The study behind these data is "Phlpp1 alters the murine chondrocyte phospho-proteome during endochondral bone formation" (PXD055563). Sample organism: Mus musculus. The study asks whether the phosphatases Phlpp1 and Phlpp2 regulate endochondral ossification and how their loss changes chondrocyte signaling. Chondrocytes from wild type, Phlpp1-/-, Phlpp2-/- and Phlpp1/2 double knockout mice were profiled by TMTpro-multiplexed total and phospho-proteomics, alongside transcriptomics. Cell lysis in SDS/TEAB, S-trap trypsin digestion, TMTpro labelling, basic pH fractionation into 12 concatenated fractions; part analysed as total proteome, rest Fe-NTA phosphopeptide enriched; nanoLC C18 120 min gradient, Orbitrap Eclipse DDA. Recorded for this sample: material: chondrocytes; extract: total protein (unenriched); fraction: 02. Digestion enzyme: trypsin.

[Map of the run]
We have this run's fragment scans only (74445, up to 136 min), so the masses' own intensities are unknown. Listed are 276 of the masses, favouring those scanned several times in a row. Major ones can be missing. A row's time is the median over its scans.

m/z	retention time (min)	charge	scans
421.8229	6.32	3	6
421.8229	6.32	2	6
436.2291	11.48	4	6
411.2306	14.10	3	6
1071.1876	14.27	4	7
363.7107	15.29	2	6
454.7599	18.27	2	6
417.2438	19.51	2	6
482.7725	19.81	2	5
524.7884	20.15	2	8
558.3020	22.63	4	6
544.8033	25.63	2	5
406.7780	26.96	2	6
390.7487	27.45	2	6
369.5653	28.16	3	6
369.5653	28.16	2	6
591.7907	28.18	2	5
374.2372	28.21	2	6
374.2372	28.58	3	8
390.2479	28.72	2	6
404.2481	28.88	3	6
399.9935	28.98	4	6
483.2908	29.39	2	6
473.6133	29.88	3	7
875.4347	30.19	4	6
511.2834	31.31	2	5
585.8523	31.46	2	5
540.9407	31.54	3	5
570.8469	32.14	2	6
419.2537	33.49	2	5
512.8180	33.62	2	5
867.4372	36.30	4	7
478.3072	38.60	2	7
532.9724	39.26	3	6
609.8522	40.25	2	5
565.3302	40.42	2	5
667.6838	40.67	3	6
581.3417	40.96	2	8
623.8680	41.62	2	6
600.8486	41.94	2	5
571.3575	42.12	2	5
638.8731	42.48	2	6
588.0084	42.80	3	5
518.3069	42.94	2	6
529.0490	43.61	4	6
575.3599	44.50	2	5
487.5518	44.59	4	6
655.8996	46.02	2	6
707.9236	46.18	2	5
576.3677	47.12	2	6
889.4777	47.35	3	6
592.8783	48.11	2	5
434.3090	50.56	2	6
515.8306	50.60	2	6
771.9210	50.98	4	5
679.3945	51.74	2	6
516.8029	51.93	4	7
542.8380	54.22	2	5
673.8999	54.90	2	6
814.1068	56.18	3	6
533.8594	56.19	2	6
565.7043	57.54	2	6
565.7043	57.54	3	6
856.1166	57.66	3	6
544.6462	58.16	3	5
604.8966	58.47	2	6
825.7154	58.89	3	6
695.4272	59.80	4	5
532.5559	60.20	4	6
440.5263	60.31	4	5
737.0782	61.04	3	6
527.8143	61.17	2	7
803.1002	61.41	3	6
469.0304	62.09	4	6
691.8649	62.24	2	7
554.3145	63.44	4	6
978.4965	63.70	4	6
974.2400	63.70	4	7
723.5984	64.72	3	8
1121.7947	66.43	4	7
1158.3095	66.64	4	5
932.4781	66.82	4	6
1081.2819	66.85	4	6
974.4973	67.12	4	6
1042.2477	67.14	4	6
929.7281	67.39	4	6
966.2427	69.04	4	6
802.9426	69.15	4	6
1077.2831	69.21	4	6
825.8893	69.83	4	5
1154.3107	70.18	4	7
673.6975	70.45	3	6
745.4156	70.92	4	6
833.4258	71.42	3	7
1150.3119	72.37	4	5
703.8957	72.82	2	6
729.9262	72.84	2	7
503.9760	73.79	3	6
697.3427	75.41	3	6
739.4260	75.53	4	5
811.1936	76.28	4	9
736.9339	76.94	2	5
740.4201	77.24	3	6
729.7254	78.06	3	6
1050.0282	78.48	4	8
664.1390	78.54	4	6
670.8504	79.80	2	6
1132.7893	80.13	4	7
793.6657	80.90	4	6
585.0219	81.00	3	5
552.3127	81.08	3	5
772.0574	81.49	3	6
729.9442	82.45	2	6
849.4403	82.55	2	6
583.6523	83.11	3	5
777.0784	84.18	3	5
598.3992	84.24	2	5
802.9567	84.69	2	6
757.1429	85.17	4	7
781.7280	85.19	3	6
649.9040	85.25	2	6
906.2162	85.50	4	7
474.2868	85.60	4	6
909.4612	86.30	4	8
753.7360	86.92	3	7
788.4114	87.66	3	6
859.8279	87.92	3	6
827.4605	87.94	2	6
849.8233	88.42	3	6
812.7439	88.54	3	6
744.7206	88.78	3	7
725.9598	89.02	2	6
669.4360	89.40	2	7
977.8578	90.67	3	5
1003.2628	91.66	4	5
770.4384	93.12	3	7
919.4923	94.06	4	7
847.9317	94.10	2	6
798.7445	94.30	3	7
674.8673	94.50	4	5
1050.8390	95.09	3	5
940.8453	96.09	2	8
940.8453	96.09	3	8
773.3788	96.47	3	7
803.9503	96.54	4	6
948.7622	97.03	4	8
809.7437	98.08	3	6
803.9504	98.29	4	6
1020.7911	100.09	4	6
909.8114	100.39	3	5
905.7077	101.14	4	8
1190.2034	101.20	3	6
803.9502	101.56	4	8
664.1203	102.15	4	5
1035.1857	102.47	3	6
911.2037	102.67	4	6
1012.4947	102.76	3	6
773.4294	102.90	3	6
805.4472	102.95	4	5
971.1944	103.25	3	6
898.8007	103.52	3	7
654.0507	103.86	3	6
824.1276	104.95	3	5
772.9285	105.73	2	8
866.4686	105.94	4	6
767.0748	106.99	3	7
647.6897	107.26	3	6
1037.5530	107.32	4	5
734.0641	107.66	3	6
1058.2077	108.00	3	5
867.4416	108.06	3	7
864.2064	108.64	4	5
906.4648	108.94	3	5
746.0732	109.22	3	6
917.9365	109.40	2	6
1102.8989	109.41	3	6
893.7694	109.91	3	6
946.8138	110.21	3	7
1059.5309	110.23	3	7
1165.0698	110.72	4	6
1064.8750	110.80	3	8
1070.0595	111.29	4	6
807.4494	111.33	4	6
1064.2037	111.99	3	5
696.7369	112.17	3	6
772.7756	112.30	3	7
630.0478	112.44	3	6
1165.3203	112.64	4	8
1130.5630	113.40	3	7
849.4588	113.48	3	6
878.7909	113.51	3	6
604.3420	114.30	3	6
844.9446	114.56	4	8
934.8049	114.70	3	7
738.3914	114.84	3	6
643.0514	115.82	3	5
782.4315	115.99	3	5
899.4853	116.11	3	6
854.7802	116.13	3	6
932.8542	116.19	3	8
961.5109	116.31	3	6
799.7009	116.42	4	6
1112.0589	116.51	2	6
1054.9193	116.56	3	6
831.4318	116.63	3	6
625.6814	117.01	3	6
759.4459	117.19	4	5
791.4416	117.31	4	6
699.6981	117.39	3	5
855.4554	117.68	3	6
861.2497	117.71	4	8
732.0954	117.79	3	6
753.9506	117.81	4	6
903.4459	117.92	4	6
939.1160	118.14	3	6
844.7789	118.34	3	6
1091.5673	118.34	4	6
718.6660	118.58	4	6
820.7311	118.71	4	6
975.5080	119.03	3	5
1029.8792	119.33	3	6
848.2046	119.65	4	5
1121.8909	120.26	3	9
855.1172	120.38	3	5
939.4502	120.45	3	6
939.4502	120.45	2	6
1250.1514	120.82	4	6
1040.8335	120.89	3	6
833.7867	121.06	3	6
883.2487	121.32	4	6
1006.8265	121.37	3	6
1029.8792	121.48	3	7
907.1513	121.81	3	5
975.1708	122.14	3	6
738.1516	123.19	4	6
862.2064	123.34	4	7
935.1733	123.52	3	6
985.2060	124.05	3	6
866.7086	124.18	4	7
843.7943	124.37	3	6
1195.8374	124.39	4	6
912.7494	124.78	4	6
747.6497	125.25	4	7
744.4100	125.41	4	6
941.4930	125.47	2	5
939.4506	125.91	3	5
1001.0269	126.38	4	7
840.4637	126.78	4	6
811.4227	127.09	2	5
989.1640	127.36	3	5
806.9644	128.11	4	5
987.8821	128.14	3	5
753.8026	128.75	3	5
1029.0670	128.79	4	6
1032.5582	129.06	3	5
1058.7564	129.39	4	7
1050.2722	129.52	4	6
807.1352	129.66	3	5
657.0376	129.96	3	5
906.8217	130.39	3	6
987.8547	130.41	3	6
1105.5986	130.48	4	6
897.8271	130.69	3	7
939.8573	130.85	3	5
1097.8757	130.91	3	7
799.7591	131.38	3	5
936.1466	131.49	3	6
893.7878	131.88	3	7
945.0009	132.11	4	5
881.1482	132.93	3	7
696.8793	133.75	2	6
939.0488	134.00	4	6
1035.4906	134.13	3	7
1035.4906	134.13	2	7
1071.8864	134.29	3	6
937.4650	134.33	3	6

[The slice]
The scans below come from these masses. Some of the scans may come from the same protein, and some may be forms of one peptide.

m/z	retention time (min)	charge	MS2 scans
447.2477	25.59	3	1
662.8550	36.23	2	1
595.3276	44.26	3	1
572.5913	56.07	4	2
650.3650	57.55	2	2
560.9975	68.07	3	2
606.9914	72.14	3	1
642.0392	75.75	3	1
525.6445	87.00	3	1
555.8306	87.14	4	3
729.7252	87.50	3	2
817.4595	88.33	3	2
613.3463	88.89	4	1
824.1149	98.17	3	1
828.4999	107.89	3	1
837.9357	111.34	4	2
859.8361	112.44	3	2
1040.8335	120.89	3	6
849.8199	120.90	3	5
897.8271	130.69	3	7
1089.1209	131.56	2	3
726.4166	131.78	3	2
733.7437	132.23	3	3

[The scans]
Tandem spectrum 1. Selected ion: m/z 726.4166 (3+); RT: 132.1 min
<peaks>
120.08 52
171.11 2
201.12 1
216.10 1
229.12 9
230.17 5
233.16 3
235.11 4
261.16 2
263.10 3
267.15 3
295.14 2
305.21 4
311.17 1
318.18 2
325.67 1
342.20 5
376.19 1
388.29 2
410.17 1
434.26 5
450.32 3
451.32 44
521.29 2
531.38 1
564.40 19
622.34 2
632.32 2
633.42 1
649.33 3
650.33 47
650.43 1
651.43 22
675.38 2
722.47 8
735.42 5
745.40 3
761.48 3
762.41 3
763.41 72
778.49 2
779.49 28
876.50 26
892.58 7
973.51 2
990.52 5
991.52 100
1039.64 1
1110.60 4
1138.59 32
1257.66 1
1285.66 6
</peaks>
Ions assigned: y1 +K[+304.2071] 451.32 | y2 +L 564.40 | y3 +S 651.43 | y4 +A 722.47 | y5 +G 779.49 | y6 +L 892.58 | y7 +F 1039.64 | b1 +[+304.2071]-E 434.26 | b2 +S 521.29 | b3 +E 650.33 | b4 +I 763.41 | b5 +I 876.50 | b6 +D 991.52 | b7 +F 1138.59 | b8 +F 1285.66 | y3-H2O 633.42 | y5-H2O 761.48 | b3-H2O 632.32 | b4-H2O 745.40 | b6-H2O 973.51 | a3 622.34 | a4 735.42 | a7 1110.60 | a8 1257.66 | int LG 171.11 | int SL 201.12 | int GAS 216.10 | int ID 229.12 | int FL-CO 233.16 | int DF-CO 235.11 | int FL 261.16 | int DF 263.10 | int FF-CO 267.15 | int FF 295.14 | int FLG 318.18 | int IID 342.20 | int IDF 376.19 | int DFF 410.17 | Imm-F 120.08 | whole tag 305.21
Shortlist:
- [+304.2071]-ESEIIDFFLGASLK[+304.2071] (prob. 0.99)

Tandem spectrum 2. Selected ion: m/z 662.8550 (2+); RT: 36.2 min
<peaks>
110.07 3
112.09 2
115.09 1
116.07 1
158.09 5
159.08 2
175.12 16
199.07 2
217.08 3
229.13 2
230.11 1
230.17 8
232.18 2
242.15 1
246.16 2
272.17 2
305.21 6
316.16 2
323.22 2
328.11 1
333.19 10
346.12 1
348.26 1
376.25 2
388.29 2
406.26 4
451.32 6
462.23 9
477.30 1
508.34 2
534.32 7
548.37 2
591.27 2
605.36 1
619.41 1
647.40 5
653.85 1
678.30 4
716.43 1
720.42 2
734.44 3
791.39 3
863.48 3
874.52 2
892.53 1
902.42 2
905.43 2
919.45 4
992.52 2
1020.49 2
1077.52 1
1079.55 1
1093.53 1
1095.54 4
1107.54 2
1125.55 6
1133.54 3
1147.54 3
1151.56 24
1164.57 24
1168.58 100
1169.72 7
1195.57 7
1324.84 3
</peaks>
Ions assigned: y1 +R 175.12 | y2 +A 246.16 | y3 +S 333.19 | y4 +E 462.23 | y5 +E 591.27 | y6 +S 678.30 | y7 +L 791.39 | y8 +Q 919.45 | b1 +[+304.2071]-T 406.26 | b2 +Q 534.32 | b3 +L 647.40 | b4 +S 734.44 | b5 +E 863.48 | b6 +E 992.52 | b7 +S 1079.55 | y1-NH3 158.09 | y2-NH3 229.13 | y3-NH3 316.16 | y8-NH3 902.42 | b4-H2O 716.43 | a3 619.41 | precursor-H2O^2 653.85 | int SEE-H2O 328.11 | int SEE 346.12 | Imm-R-NH3 112.09 | whole tag 305.21
Shortlist:
- [+304.2071]-TQLSEESAR (prob. 0.99)

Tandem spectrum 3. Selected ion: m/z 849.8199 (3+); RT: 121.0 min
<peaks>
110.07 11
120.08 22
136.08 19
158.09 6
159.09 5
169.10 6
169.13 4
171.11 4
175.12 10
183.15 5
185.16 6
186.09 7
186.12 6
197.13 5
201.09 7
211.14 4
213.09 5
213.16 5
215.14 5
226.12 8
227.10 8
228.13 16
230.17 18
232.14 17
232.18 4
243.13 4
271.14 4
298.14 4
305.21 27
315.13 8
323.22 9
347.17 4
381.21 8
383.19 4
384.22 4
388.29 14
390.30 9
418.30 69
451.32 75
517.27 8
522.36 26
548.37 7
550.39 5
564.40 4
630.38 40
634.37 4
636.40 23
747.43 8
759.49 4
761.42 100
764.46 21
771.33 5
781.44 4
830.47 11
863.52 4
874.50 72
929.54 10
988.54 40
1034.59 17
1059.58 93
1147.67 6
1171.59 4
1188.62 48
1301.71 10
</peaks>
Ions assigned: y1 +K[+304.2071] 451.32 | y2 +A 522.36 | y3 +N 636.40 | y4 +Q 764.46 | y5 +V 863.52 | y7 +GN 1034.59 | y8 +L 1147.67 | b1 +[+304.2071]-L 418.30 | b3 +PD 630.38 | b4 +M 761.42 | b5 +L 874.50 | b6 +N 988.54 | b7 +A 1059.58 | b8 +E 1188.62 | b9 +I 1301.71 | y4-NH3 747.43 | b8-NH3 1171.59 | a1 390.30 | int NA-CO 158.09 | int LG 171.11 | int IV-CO 185.16 | int NA 186.09 | int AE 201.09 | int PD 213.09 | int IV 213.16 | int EI-CO 215.14 | int LN 228.13 | int EI 243.13 | int GNV 271.14 | int NAE 315.13 | int VLGN 384.22 | whole tag 305.21
Shortlist:
- [+304.2071]-LPDMLNAEIVLGNVQNAK[+304.2071] (prob. 0.99)

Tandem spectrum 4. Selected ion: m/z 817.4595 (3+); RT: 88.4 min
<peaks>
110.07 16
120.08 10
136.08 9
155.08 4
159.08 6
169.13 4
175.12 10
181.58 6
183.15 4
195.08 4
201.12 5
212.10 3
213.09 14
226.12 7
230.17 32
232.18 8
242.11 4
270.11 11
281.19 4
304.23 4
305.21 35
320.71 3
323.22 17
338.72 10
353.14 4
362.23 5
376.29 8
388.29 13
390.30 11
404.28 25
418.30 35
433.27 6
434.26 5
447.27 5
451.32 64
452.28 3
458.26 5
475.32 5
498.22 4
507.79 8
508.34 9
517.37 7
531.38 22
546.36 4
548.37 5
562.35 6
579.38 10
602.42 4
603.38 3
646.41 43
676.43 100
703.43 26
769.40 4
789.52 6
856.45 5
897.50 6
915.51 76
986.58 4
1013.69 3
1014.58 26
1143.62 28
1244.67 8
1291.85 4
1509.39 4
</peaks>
Ions assigned: y1 +K[+304.2071] 451.32 | y2 +Q 579.38 | y3 +P 676.43 | y3^2 338.72 | y4 +I 789.52 | b1 +[+304.2071]-L 418.30 | b2 +L 531.38 | b3 +N[+0.9840] 646.41 | b4 +G 703.43 | b6 +PD 915.51 | b7 +V 1014.58 | b8 +E 1143.62 | b9 +T 1244.67 | y2-NH3 562.35 | b6-H2O 897.50 | a1 390.30 | a7 986.58 | int GP 155.08 | int TG 159.08 | int PD 213.09 | int PQ 226.12 | int N[+0.9840]GP 270.11 | whole tag 305.21
Shortlist:
- [+304.2071]-LLN[+0.9840]GPDVETGTSTAIPQK[+304.2071] (prob. 0.99)

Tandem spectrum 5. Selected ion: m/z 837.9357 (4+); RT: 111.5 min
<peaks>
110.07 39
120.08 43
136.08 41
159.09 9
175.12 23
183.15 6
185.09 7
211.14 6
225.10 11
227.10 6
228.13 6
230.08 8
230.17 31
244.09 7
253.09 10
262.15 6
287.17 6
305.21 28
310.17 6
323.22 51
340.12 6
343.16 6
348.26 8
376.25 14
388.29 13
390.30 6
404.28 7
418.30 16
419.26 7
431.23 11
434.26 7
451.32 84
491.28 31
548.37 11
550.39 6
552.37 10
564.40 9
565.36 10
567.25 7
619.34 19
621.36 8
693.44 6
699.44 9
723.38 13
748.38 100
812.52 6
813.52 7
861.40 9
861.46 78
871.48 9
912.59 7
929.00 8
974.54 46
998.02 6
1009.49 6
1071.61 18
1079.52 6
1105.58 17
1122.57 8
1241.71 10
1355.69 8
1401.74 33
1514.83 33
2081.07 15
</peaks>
Ions assigned: y1 +K[+304.2071] 451.32 | y2 +V 550.39 | b1 +[+304.2071]-A 376.25 | b4 +GAD 619.34 | b6 +IE 861.46 | b7 +L 974.54 | a1 348.26 | int GAD 244.09 | Imm-H 110.07 | whole tag 305.21
Shortlist:
- [+304.2071]-AGADIELGC[+57.0215]STPLMEAAQ[+0.9840]EGHLELVK[+304.2071] (prob. 0.45)
- [+304.2071]-AGADIELGC[+57.0215]STPLMEAAQEGHLELVK[+304.2071] selected as M+1 (prob. 0.10)
- another sequence or form (prob. 0.45)

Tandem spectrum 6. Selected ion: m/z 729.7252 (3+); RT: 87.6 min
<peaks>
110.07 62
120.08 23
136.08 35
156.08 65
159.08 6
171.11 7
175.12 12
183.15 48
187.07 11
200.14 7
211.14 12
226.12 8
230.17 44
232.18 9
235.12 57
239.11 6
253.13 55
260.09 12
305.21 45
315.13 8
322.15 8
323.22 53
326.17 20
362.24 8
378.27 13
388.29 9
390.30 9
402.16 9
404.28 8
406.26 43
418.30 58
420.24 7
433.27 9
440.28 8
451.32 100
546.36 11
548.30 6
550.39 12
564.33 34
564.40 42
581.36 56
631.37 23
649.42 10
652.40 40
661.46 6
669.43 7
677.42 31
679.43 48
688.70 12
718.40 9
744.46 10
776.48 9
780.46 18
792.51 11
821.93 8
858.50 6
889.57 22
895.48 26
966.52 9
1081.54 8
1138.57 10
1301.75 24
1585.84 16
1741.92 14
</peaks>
Ions assigned: y1 +K[+304.2071] 451.32 | y2 +I 564.40 | y3 +D 679.43 | y4 +I 792.51 | y5 +P 889.57 | b1 +[+304.2071]-L 418.30 | b2 +Y 581.36 | b3 +A 652.40 | b4 +Q 780.46 | b5 +D 895.48 | b6 +A 966.52 | b7 +D 1081.54 | b8 +G 1138.57 | a1 390.30 | int AQD 315.13 | int PID 326.17 | Imm-Y 136.08 | whole tag 305.21
Shortlist:
- [+304.2071]-LYAQDADGC[+57.0215]PIDIK[+304.2071] (prob. 0.99)

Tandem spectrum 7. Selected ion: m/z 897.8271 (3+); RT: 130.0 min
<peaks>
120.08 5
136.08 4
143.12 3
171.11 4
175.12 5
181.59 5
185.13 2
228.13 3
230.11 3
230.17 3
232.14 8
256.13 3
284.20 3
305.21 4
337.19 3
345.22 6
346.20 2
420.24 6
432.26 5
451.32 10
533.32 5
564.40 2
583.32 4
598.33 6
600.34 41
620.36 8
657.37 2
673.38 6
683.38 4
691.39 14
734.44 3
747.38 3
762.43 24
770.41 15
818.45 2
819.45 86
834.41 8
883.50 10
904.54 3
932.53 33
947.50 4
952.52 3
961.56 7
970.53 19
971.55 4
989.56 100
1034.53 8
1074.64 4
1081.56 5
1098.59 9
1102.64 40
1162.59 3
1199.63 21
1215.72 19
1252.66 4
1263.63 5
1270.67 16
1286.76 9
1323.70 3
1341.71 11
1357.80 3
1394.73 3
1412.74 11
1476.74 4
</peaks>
Ions assigned: y1 +R 175.12 | y2 +G 232.14 | y3 +L 345.22 | y4 +S 432.26 | y6 +PA 600.34 | y7 +M[+15.9949] 747.38 | y8 +S 834.41 | y9 +L 947.50 | y10 +S 1034.53 | y11 +Q 1162.59 | y12 +T 1263.63 | y15 +AAA 1476.74 | b1 +[+304.2071]-D 420.24 | b2 +L 533.32 | b3 +S 620.36 | b4 +A 691.39 | b5 +A 762.43 | b6 +G 819.45 | b7 +I 932.53 | b8 +G 989.56 | b9 +L 1102.64 | b10 +L 1215.72 | b11 +A 1286.76 | b12 +A 1357.80 | y6-NH3 583.32 | y7-CH4SO 683.38 | y8-CH4SO 770.41 | y9-CH4SO 883.50 | y10-CH4SO 970.53 | y11-CH4SO 1098.59 | y12-CH4SO 1199.63 | y13-CH4SO 1270.67 | y14-CH4SO 1341.71 | y15-CH4SO 1412.74 | b4-H2O 673.38 | b8-H2O 971.55 | a5 734.44 | a7 904.54 | a8 961.56 | a9 1074.64 | int GI-CO 143.12 | int GI 171.11 | int LA 185.13 | int GIG 228.13 | int TQ 230.11 | int PAS 256.13 | int IGL 284.20 | whole tag 305.21
Shortlist:
- [+304.2071]-DLSAAGIGLLAAATQSLSM[+15.9949]PASLGR (prob. 0.99)

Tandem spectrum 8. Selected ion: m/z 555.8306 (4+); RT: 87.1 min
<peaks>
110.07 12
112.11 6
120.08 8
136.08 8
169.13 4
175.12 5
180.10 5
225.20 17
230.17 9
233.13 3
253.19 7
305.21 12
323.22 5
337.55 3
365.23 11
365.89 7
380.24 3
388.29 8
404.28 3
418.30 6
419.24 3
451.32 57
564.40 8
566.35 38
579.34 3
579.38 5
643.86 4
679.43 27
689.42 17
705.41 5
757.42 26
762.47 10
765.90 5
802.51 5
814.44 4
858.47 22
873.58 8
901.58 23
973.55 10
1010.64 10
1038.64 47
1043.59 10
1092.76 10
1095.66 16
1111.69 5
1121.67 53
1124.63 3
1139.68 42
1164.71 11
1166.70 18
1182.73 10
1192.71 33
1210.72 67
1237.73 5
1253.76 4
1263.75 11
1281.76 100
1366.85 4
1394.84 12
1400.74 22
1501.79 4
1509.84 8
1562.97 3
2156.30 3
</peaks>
Ions assigned: y1 +K[+304.2071] 451.32 | y2 +D 566.35 | y3 +L 679.43 | b3 +[+304.2071]-RLD 689.42 | b4 +L 802.51 | b5 +V 901.58 | b6 +H 1038.64 | b7 +T 1139.68 | b8 +A 1210.72 | b9 +A 1281.76 | b10 +L 1394.84 | y4-CH4SO 762.47 | b7-H2O 1121.67 | b8-H2O 1192.71 | b9-H2O 1263.75 | a5 873.58 | a6 1010.64 | a7 1111.69 | a8 1182.73 | a9 1253.76 | a10 1366.85 | Imm-H 110.07 | whole tag 305.21
Shortlist:
- [+304.2071]-RLDLVHTAALM[+15.9949]LDK[+304.2071] (prob. 0.99)

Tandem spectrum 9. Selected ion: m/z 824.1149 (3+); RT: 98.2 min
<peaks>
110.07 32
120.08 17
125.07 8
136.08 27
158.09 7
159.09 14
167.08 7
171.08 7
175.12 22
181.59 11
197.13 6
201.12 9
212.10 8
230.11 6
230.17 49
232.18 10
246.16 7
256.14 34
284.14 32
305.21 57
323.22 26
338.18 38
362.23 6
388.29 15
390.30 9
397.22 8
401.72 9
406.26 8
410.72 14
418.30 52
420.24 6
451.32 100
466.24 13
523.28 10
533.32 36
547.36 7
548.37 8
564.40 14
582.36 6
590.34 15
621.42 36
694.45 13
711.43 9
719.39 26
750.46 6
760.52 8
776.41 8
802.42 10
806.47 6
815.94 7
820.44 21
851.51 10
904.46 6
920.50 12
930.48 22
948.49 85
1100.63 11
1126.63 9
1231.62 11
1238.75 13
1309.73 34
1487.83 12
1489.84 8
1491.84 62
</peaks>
Ions assigned: y1 +K[+304.2071] 451.32 | y2 +L 564.40 | y3 +G 621.42 | y4 +E 750.46 | y5 +T 851.51 | y8 +STS 1126.63 | b1 +[+304.2071]-I 418.30 | b2 +N[+0.9840] 533.32 | b3 +G 590.34 | b4 +E 719.39 | b5 +T 820.44 | b6 +Q 948.49 | b8 +PW 1231.62 | b5-H2O 802.42 | b6-H2O 930.48 | a1 390.30 | a6 920.50 | int PWL 397.22 | Imm-W 159.09 | whole tag 305.21
Shortlist:
- [+304.2071]-IN[+0.9840]GETQPWLSTSTEGLK[+304.2071] (prob. 0.99)

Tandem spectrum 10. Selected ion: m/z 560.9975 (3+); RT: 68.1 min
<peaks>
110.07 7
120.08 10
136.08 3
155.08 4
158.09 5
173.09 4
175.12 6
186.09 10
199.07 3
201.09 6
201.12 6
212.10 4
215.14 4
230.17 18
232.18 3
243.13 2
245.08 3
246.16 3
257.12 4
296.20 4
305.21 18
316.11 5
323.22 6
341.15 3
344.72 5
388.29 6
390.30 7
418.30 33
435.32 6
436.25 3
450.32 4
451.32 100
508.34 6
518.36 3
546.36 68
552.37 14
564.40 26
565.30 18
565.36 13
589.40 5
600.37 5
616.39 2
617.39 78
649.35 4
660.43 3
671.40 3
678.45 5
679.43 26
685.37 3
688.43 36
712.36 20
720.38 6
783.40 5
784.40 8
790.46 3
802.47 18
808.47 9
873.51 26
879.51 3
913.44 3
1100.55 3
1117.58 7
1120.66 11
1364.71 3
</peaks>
Ions assigned: y1 +K[+304.2071] 451.32 | y2 +I 564.40 | y3 +D 679.43 | y4 +E 808.47 | y5 +A 879.51 | b1 +[+304.2071]-L 418.30 | b2 +Q 546.36 | b3 +A 617.39 | b4 +A 688.43 | b5 +N 802.47 | b6 +A 873.51 | b8 +ED 1117.58 | y4-H2O 790.46 | b3-NH3 600.37 | b4-NH3 671.40 | b8-NH3 1100.55 | a1 390.30 | a2 518.36 | a3 589.40 | a4 660.43 | int AN-CO 158.09 | int AE-CO 173.09 | int AN 186.09 | int AE 201.09 | int ED 245.08 | int AAN 257.12 | int AED 316.11 | whole tag 305.21
Shortlist:
- [+304.2071]-LQAANAEDIK[+304.2071] (prob. 0.99)

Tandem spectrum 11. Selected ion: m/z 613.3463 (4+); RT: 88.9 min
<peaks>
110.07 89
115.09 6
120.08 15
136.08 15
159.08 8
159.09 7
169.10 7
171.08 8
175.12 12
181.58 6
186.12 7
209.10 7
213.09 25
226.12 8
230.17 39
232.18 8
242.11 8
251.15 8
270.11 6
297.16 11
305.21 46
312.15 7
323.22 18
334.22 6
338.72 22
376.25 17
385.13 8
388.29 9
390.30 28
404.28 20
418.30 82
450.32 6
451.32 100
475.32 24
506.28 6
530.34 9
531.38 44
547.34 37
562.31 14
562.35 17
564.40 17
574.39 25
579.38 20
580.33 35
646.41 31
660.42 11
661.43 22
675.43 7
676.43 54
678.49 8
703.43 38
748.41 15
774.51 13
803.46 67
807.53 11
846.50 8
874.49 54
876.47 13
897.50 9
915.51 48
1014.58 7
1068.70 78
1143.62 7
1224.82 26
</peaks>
The same neutral mass as scan 4, in a different charge state. Shared peaks include that scan's b4, b6, b7, b8, y1, y2, y3 and y3^2.
Ions assigned: y1 +K[+304.2071] 451.32 | y2 +Q 579.38 | y3 +P 676.43 | y3^2 338.72 | b1 +[+304.2071]-L 418.30 | b2 +L 531.38 | b3 +N[+0.9840] 646.41 | b4 +G 703.43 | b6 +PD 915.51 | b7 +V 1014.58 | b8 +E 1143.62 | y2-NH3 562.35 | b6-H2O 897.50 | a1 390.30 | a4 675.43 | int N[+0.9840]GP 270.11 | int PDV 312.15 | int N[+0.9840]GPD 385.13 | whole tag 305.21
Shortlist:
- [+304.2071]-LLN[+0.9840]GPDVETGTSTAIPQK[+304.2071] (prob. 0.99)

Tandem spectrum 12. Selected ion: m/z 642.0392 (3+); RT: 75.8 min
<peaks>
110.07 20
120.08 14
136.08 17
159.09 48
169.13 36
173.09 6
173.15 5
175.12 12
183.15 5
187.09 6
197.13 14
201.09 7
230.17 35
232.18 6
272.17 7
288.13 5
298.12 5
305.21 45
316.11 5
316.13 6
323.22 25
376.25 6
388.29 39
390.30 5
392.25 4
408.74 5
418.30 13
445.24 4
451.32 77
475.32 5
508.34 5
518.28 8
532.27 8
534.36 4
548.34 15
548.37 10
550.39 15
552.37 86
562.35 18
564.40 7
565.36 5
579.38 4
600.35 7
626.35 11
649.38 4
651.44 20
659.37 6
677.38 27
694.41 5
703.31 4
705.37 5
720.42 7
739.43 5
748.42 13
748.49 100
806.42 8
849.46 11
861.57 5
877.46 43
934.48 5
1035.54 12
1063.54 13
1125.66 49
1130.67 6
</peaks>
Ions assigned: y1 +K[+304.2071] 451.32 | y2 +T 552.37 | y3 +V 651.44 | y4 +P 748.49 | y5 +I 861.57 | b2 +AE 201.09 | b3 +D 316.11 | b4 +K[+304.2071] 748.42 | b5 +E 877.46 | b6 +W 1063.54 | b6^2 532.27 | y2-H2O 534.36 | a2 173.09 | a4 720.42 | a5 849.46 | a6 1035.54 | int PV-CO 169.13 | int PV 197.13 | int EW-CO 288.13 | int EW-H2O 298.12 | int EW 316.13 | int DK[+304.2071] 548.34 | int K[+304.2071]E 562.35 | int EDK[+304.2071]-H2O 659.37 | int EDK[+304.2071] 677.38 | int EDK[+304.2071]E 806.42 | Imm-W 159.09 | whole tag 305.21
Shortlist:
- AEDK[+304.2071]EWIPVTK[+304.2071] (prob. 0.99)

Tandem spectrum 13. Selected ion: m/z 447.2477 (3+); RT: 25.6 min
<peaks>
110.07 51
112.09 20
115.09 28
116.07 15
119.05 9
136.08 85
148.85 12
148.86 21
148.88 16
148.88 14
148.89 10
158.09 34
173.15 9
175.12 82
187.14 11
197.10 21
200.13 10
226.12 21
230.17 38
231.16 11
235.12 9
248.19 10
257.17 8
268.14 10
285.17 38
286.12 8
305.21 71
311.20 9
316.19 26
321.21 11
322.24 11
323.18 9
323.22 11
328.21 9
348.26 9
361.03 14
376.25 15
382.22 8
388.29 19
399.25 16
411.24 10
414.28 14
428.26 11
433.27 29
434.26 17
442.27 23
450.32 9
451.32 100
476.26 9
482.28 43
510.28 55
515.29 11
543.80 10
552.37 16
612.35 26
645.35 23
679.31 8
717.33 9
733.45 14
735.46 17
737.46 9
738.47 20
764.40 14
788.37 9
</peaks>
Ions assigned: y1 +K[+304.2071] 451.32 | y2 +T 552.37 | b3 +AGR 285.17 | b4 +P 382.22 | b5 +Q 510.28 | b7 +YD 788.37 | b3-NH3 268.14 | a3 257.17 | a5 482.28 | Imm-R-NH3 112.09 | Imm-Y 136.08 | whole tag 305.21
Shortlist:
- AGRPQYDTK[+304.2071] (prob. 0.99)

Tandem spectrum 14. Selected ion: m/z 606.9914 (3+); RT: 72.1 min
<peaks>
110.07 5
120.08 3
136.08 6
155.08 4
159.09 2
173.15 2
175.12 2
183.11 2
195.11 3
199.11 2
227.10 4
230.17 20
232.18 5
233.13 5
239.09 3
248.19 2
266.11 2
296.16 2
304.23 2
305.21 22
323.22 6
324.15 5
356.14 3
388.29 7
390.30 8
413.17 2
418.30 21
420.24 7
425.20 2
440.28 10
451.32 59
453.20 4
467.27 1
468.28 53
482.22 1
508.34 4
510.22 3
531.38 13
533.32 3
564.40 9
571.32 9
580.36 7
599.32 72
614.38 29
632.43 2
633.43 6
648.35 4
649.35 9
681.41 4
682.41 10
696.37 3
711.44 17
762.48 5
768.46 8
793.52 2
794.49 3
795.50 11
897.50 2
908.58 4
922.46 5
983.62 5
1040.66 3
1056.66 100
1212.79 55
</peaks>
Ions assigned: y1 +K[+304.2071] 451.32 | y2 +Y 614.38 | y3 +P 711.44 | y4 +G 768.46 | y5 +E 897.50 | b1 +[+304.2071]-Y 468.28 | b2 +M 599.32 | b3 +P 696.37 | b5 +PE 922.46 | a1 440.28 | a2 571.32 | int PPE 324.15 | int PEE 356.14 | int PEEG 413.17 | int PPEE 453.20 | int PPEEG 510.22 | Imm-Y 136.08 | whole tag 305.21
Shortlist:
- [+304.2071]-YMPPEEGPYK[+304.2071] (prob. 0.99)

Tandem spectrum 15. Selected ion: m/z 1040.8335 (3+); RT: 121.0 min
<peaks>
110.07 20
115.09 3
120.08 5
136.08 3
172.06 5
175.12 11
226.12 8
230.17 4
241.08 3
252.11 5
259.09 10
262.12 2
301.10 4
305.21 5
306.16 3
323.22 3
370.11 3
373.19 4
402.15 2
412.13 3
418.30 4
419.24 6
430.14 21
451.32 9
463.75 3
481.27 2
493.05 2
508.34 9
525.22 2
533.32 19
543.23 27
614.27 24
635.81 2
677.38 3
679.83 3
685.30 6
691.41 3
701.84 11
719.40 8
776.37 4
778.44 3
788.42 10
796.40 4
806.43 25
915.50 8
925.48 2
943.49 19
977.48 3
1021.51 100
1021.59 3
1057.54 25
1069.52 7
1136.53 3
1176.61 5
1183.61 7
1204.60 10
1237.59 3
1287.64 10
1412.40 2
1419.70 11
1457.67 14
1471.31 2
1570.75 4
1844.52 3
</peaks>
Ions assigned: y1 +R 175.12 | y2 +M 306.16 | y3 +L 419.24 | y6 +FTE 796.40 | y8 +PQ 1021.51 | y9 +D 1136.53 | y10 +T 1237.59 | y12 +GY 1457.67 | y13 +L 1570.75 | b1 +[+304.2071]-L 418.30 | b2 +D 533.32 | b3 +W 719.40 | b4 +S 806.43 | b5 +H 943.49 | b6 +N 1057.54 | b7 +F 1204.60 | b9 +TN 1419.70 | b4-H2O 788.42 | b5-H2O 925.48 | b8-H2O 1287.64 | b9-NH3^2 701.84 | a3 691.41 | a4 778.44 | a5 915.50 | a7 1176.61 | int PQ 226.12 | int HN 252.11 | int NF 262.12 | int PQF 373.19 | int WSHN 525.22 | Imm-H 110.07 | Imm-F 120.08 | Imm-Y 136.08 | whole tag 305.21
Shortlist:
- [+304.2071]-LDWSHNFTNMLGYTDPQFTELMR (prob. 0.99)

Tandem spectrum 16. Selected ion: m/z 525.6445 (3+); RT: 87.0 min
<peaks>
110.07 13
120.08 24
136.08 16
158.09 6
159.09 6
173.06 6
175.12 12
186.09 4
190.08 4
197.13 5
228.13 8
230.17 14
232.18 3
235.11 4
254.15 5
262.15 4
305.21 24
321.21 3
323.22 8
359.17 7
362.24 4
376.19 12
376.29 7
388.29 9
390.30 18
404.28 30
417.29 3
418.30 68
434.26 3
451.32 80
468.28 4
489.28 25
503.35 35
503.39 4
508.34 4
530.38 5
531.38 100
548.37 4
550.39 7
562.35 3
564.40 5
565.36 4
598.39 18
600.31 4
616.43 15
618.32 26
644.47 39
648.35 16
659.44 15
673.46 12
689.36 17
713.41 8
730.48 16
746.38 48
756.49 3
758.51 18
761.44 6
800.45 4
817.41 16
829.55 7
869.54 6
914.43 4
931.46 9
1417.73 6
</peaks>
Ions assigned: y1 +R 175.12 | y2 +S 262.15 | y3 +N 376.19 | y4 +I 489.28 | y5 +E 618.32 | y6 +A 689.36 | y7 +G 746.38 | y8 +A 817.41 | y9 +N 931.46 | b1 +[+304.2071]-I 418.30 | b2 +L 531.38 | b3 +L 644.47 | b4 +N 758.51 | b5 +A 829.55 | y1-NH3 158.09 | y3-NH3 359.17 | y5-H2O 600.31 | y9-NH3 914.43 | b6-NH3 869.54 | a1 390.30 | a2 503.39 | int NA 186.09 | int LN 228.13 | whole tag 305.21
Shortlist:
- [+304.2071]-ILLNAGAEINSR (prob. 0.99)

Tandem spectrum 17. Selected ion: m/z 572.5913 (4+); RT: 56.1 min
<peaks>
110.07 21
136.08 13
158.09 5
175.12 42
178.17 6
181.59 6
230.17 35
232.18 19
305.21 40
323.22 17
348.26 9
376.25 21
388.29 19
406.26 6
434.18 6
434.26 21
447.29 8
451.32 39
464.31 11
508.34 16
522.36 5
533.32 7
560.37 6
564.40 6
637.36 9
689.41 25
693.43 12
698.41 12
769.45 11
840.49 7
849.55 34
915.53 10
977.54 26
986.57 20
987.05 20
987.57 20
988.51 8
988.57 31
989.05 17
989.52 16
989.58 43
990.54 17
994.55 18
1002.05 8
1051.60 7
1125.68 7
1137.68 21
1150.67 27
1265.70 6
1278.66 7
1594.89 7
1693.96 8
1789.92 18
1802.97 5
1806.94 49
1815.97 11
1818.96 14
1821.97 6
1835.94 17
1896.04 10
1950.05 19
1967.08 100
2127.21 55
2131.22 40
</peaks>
Ions assigned: y1 +R 175.12 | y4 +EK[+304.2071]L 849.55 | y6 +SD 1051.60 | y7 +V 1150.67 | y8 +D 1265.70 | b1 +[+304.2071]-E 434.26 | b2 +V 533.32 | b5 +GK[+304.2071]D 1137.68 | y1-NH3 158.09 | a1 406.26 | whole tag 305.21
Shortlist:
- [+304.2071]-EVGK[+304.2071]DVSDEK[+304.2071]LR (prob. 0.99)

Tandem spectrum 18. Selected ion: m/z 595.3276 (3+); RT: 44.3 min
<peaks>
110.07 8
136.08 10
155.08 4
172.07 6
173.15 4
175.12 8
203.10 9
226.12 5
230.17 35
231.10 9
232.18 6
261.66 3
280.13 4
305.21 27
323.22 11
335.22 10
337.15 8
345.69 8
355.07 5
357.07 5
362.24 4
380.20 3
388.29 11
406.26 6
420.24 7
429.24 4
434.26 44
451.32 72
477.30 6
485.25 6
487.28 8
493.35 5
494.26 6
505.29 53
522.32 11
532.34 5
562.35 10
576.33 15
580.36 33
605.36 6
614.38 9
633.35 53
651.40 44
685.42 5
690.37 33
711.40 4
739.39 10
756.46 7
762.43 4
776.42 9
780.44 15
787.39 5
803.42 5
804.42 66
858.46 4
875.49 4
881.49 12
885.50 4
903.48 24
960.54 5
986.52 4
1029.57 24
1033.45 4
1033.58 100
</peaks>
Ions assigned: y1 +K[+304.2071] 451.32 | y2 +E 580.36 | y3 +A 651.40 | y4 +E 780.44 | y5 +T 881.49 | b1 +[+304.2071]-E 434.26 | b2 +A 505.29 | b3 +Q 633.35 | b4 +G 690.37 | b5 +N 804.42 | b6 +V 903.48 | y2-H2O 562.35 | y4-H2O 762.43 | b2-H2O 487.28 | b5-NH3 787.39 | b7-H2O 986.52 | a1 406.26 | a2 477.30 | a3 605.36 | a5 776.42 | a6 875.49 | int GN 172.07 | int TE-CO 203.10 | int TE 231.10 | whole tag 305.21
Shortlist:
- [+304.2071]-EAQGNVTEAEK[+304.2071] (prob. 0.99)

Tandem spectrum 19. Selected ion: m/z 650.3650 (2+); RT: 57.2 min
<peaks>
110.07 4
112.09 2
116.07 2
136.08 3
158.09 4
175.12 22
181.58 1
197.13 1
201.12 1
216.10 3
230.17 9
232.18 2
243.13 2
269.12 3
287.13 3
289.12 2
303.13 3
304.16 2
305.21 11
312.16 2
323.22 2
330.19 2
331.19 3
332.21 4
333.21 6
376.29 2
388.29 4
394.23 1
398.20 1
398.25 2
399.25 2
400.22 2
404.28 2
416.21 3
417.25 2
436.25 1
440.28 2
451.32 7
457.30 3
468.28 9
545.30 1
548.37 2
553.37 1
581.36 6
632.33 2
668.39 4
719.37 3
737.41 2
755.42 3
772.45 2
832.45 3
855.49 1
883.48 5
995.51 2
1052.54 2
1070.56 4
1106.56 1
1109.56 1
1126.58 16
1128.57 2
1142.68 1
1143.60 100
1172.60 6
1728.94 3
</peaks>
Ions assigned: y1 +R 175.12 | y2 +E 304.16 | y3 +I 417.25 | y4 +Q 545.30 | y5 +S 632.33 | y6 +S 719.37 | y7 +I 832.45 | b1 +[+304.2071]-Y 468.28 | b2 +I 581.36 | b3 +S 668.39 | b4 +S 755.42 | b5 +Q 883.48 | y1-NH3 158.09 | y2-NH3 287.13 | y3-NH3 400.22 | b4-H2O 737.41 | a1 440.28 | a2 553.37 | a5 855.49 | int SSQ 303.13 | int ISSQ 416.21 | Imm-R-NH3 112.09 | Imm-Y 136.08 | whole tag 305.21
Shortlist:
- [+304.2071]-YISSQIER (prob. 0.99)

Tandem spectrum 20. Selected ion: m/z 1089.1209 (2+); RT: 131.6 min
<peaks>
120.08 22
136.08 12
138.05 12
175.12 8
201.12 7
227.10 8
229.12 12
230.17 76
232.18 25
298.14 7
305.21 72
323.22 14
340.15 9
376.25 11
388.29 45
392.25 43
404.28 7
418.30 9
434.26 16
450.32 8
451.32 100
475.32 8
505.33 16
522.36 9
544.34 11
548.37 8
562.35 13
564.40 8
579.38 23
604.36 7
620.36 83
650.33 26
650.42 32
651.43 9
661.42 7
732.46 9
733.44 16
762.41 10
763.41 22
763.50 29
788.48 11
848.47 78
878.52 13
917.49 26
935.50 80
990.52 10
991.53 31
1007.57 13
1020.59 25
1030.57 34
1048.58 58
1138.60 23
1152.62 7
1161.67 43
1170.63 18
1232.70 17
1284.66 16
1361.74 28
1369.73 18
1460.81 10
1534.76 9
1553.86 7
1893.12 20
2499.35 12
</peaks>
The same neutral mass as scan 1, at another charge and at about the same time. Recurring here: that scan's b1, b3, b4, b6, b7, y1, y2 and y3.
Ions assigned: y1 +K[+304.2071] 451.32 | y2 +L 564.40 | y3 +S 651.43 | b1 +[+304.2071]-E 434.26 | b3 +SE 650.33 | b4 +I 763.41 | b6 +ID 991.53 | b7 +F 1138.60 | Imm-F 120.08 | whole tag 305.21
Shortlist:
- [+304.2071]-ESEIIDFFLGASLK[+304.2071] (prob. 0.99)
Looks chimeric with: [+304.2071]-SLDLDSIIAEVK[+304.2071]AQYEDIAQK[+304.2071] (3+, m/z 1087.95): b2 505.33 | y2 579.38 | b3 620.36 | y3 650.42 | b4 733.44 | y4 763.50 | b5 848.47 | y5 878.52 | b6 935.50 | y6 1007.57 | b7 1048.58 | b8 1161.67 | y7 1170.63 | b9 1232.70 | b10 1361.74 | y9 1369.73 | b11 1460.81 | b12 1893.12 | b17 2499.35

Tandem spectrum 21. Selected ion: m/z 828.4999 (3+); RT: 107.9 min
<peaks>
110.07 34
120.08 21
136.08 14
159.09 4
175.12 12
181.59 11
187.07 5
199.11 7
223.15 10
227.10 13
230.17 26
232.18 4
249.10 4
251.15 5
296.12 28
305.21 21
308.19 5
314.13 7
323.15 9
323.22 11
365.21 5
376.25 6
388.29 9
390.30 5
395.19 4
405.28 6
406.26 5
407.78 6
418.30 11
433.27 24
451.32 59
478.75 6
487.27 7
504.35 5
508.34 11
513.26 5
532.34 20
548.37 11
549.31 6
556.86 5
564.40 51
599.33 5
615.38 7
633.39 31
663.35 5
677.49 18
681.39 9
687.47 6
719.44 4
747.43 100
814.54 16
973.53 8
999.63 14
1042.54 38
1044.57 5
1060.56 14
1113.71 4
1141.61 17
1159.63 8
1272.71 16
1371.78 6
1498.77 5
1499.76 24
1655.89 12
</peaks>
Ions assigned: y1 +K[+304.2071] 451.32 | y2 +L 564.40 | y3 +I 677.49 | y4 +H 814.54 | y4^2 407.78 | y6 +GQ 999.63 | y7^2 +I 556.86 | b1 +[+304.2071]-Q 433.27 | b2 +V 532.34 | b3 +T 633.39 | b4 +N 747.43 | b6 +PE 973.53 | b7 +S 1060.56 | b8 +V 1159.63 | b9 +L 1272.71 | b10 +V 1371.78 | b3-H2O 615.38 | b7-H2O 1042.54 | b8-H2O 1141.61 | a1 405.28 | a2 504.35 | a4 719.44 | int PE-CO 199.11 | int HI-CO 223.15 | int PE 227.10 | int HI 251.15 | int PES-H2O 296.12 | int PES 314.13 | int GQH 323.15 | Imm-H 110.07 | whole tag 305.21
Shortlist:
- [+304.2071]-QVTNPESVLVIGQHILK[+304.2071] (prob. 0.99)

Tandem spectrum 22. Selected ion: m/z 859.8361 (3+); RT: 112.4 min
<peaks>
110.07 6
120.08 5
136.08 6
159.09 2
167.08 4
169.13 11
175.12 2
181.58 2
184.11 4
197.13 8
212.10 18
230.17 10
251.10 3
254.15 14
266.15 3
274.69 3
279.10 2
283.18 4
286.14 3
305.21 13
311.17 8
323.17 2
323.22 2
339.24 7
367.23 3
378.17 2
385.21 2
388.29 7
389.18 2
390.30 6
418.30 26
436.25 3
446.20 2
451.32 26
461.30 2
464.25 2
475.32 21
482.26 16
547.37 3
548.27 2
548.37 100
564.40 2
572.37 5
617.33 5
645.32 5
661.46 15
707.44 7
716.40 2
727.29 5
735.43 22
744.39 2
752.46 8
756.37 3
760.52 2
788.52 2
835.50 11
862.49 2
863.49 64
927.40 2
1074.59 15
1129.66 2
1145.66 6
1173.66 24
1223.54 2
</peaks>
Ions assigned: y1 +K[+304.2071] 451.32 | y2 +P 548.37 | y2^2 274.69 | y3 +I 661.46 | y4 +V 760.52 | y11^2 752.46 | b1 +[+304.2071]-I 418.30 | b2 +G 475.32 | b3 +P 572.37 | b4 +Y 735.43 | b5 +Q 863.49 | b7 +PN 1074.59 | b8 +V 1173.66 | a1 390.30 | a4 707.44 | a5 835.50 | a8 1145.66 | int VP-CO 169.13 | int PN-CO 184.11 | int VP 197.13 | int PN 212.10 | int DY-CO 251.10 | int PVG 254.15 | int DY 279.10 | int GID 286.14 | int PNV 311.17 | int PVGI 367.23 | int DYV 378.17 | int VGID 385.21 | int PYQ 389.18 | int GPYQ 446.20 | int PVGID 482.26 | int PVGIDY 645.32 | Imm-Y 136.08 | whole tag 305.21
Shortlist:
- [+304.2071]-IGPYQPNVPVGIDYVIPK[+304.2071] (prob. 0.99)

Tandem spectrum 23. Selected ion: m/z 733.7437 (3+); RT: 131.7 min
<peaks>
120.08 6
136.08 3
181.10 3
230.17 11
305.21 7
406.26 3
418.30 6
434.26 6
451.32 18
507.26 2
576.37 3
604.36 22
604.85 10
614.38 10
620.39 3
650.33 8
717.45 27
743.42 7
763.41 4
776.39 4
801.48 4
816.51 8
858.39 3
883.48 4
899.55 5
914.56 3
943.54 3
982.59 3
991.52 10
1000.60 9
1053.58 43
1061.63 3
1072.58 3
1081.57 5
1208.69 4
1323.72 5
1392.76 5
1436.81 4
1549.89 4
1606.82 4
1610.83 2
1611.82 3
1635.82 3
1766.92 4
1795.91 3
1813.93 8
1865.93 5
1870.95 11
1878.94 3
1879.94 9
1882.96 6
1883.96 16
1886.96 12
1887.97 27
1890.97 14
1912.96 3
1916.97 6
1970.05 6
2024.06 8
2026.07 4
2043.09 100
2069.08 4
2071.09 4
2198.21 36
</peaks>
Ions assigned: no assignments
Shortlist: not identified

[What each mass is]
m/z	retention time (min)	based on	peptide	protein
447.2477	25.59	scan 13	AGRPQYDTK[+304.2071]	Snrnp200
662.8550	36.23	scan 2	[+304.2071]-TQLSEESAR	Heatr5b
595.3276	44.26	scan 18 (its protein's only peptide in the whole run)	[+304.2071]-EAQGNVTEAEK[+304.2071]	Ccdc51 (rests on one peptide)
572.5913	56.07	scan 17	[+304.2071]-EVGK[+304.2071]DVSDEK[+304.2071]LR	Cs
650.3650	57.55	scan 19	[+304.2071]-YISSQIER	Snrnp200
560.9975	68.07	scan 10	[+304.2071]-LQAANAEDIK[+304.2071]	Nucb1
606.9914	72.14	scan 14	[+304.2071]-YMPPEEGPYK[+304.2071]	Flnc
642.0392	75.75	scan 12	AEDK[+304.2071]EWIPVTK[+304.2071]	Rps2
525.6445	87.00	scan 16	[+304.2071]-ILLNAGAEINSR	Ankrd17
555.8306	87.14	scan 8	[+304.2071]-RLDLVHTAALM[+15.9949]LDK[+304.2071]	Snrnp200
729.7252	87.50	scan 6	[+304.2071]-LYAQDADGC[+57.0215]PIDIK[+304.2071]	Flnc
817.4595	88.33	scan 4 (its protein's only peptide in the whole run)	[+304.2071]-LLN[+0.9840]GPDVETGTSTAIPQK[+304.2071]	Tmem165 (rests on one peptide)
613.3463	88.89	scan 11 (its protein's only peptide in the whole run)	[+304.2071]-LLN[+0.9840]GPDVETGTSTAIPQK[+304.2071]	Tmem165 (rests on one peptide)
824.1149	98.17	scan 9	[+304.2071]-IN[+0.9840]GETQPWLSTSTEGLK[+304.2071]	Irf2bp2
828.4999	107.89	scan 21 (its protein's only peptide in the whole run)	[+304.2071]-QVTNPESVLVIGQHILK[+304.2071]	Yars2 (rests on one peptide)
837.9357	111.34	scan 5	[+304.2071]-AGADIELGC[+57.0215]STPLMEAAQ[+0.9840]EGHLELVK[+304.2071] (only a guess)	Ankrd17, if the peptide is right
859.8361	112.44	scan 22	[+304.2071]-IGPYQPNVPVGIDYVIPK[+304.2071]	Matr3
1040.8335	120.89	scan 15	[+304.2071]-LDWSHNFTNMLGYTDPQFTELMR	Cs
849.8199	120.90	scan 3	[+304.2071]-LPDMLNAEIVLGNVQNAK[+304.2071]	Snrnp200
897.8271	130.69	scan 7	[+304.2071]-DLSAAGIGLLAAATQSLSM[+15.9949]PASLGR	Matr3
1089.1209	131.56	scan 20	[+304.2071]-ESEIIDFFLGASLK[+304.2071]	Rps2
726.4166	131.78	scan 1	[+304.2071]-ESEIIDFFLGASLK[+304.2071]	Rps2
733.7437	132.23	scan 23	unlabelled	-

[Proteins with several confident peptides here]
- Scans 1, 12 and 20: 2 peptides of Small ribosomal subunit protein uS5 (Rps2, P25444). These scans cover residues 55-65 and 90-103 of its 293 residues.
- Scans 3, 8, 13 and 19: 4 peptides of U5 small nuclear ribonucleoprotein 200 kDa helicase (Snrnp200, Q6P4T2). These scans cover residues 856-864, 897-914, 953-966 and 1476-1483 of its 2136 residues.
- Scans 6 and 14: 2 peptides of Filamin-C (Flnc, Q8VHX6). These scans cover residues 705-718 and 1029-1038 of its 2726 residues.
- Scans 7 and 22: 2 peptides of Matrin-3 (Matr3, Q8K310). These scans cover residues 20-44 and 780-797 of its 846 residues.
- Scans 15 and 17: 2 peptides of Citrate synthase, mitochondrial (Cs, Q9CZU6). These scans cover residues 234-256 and 318-329 of its 464 residues.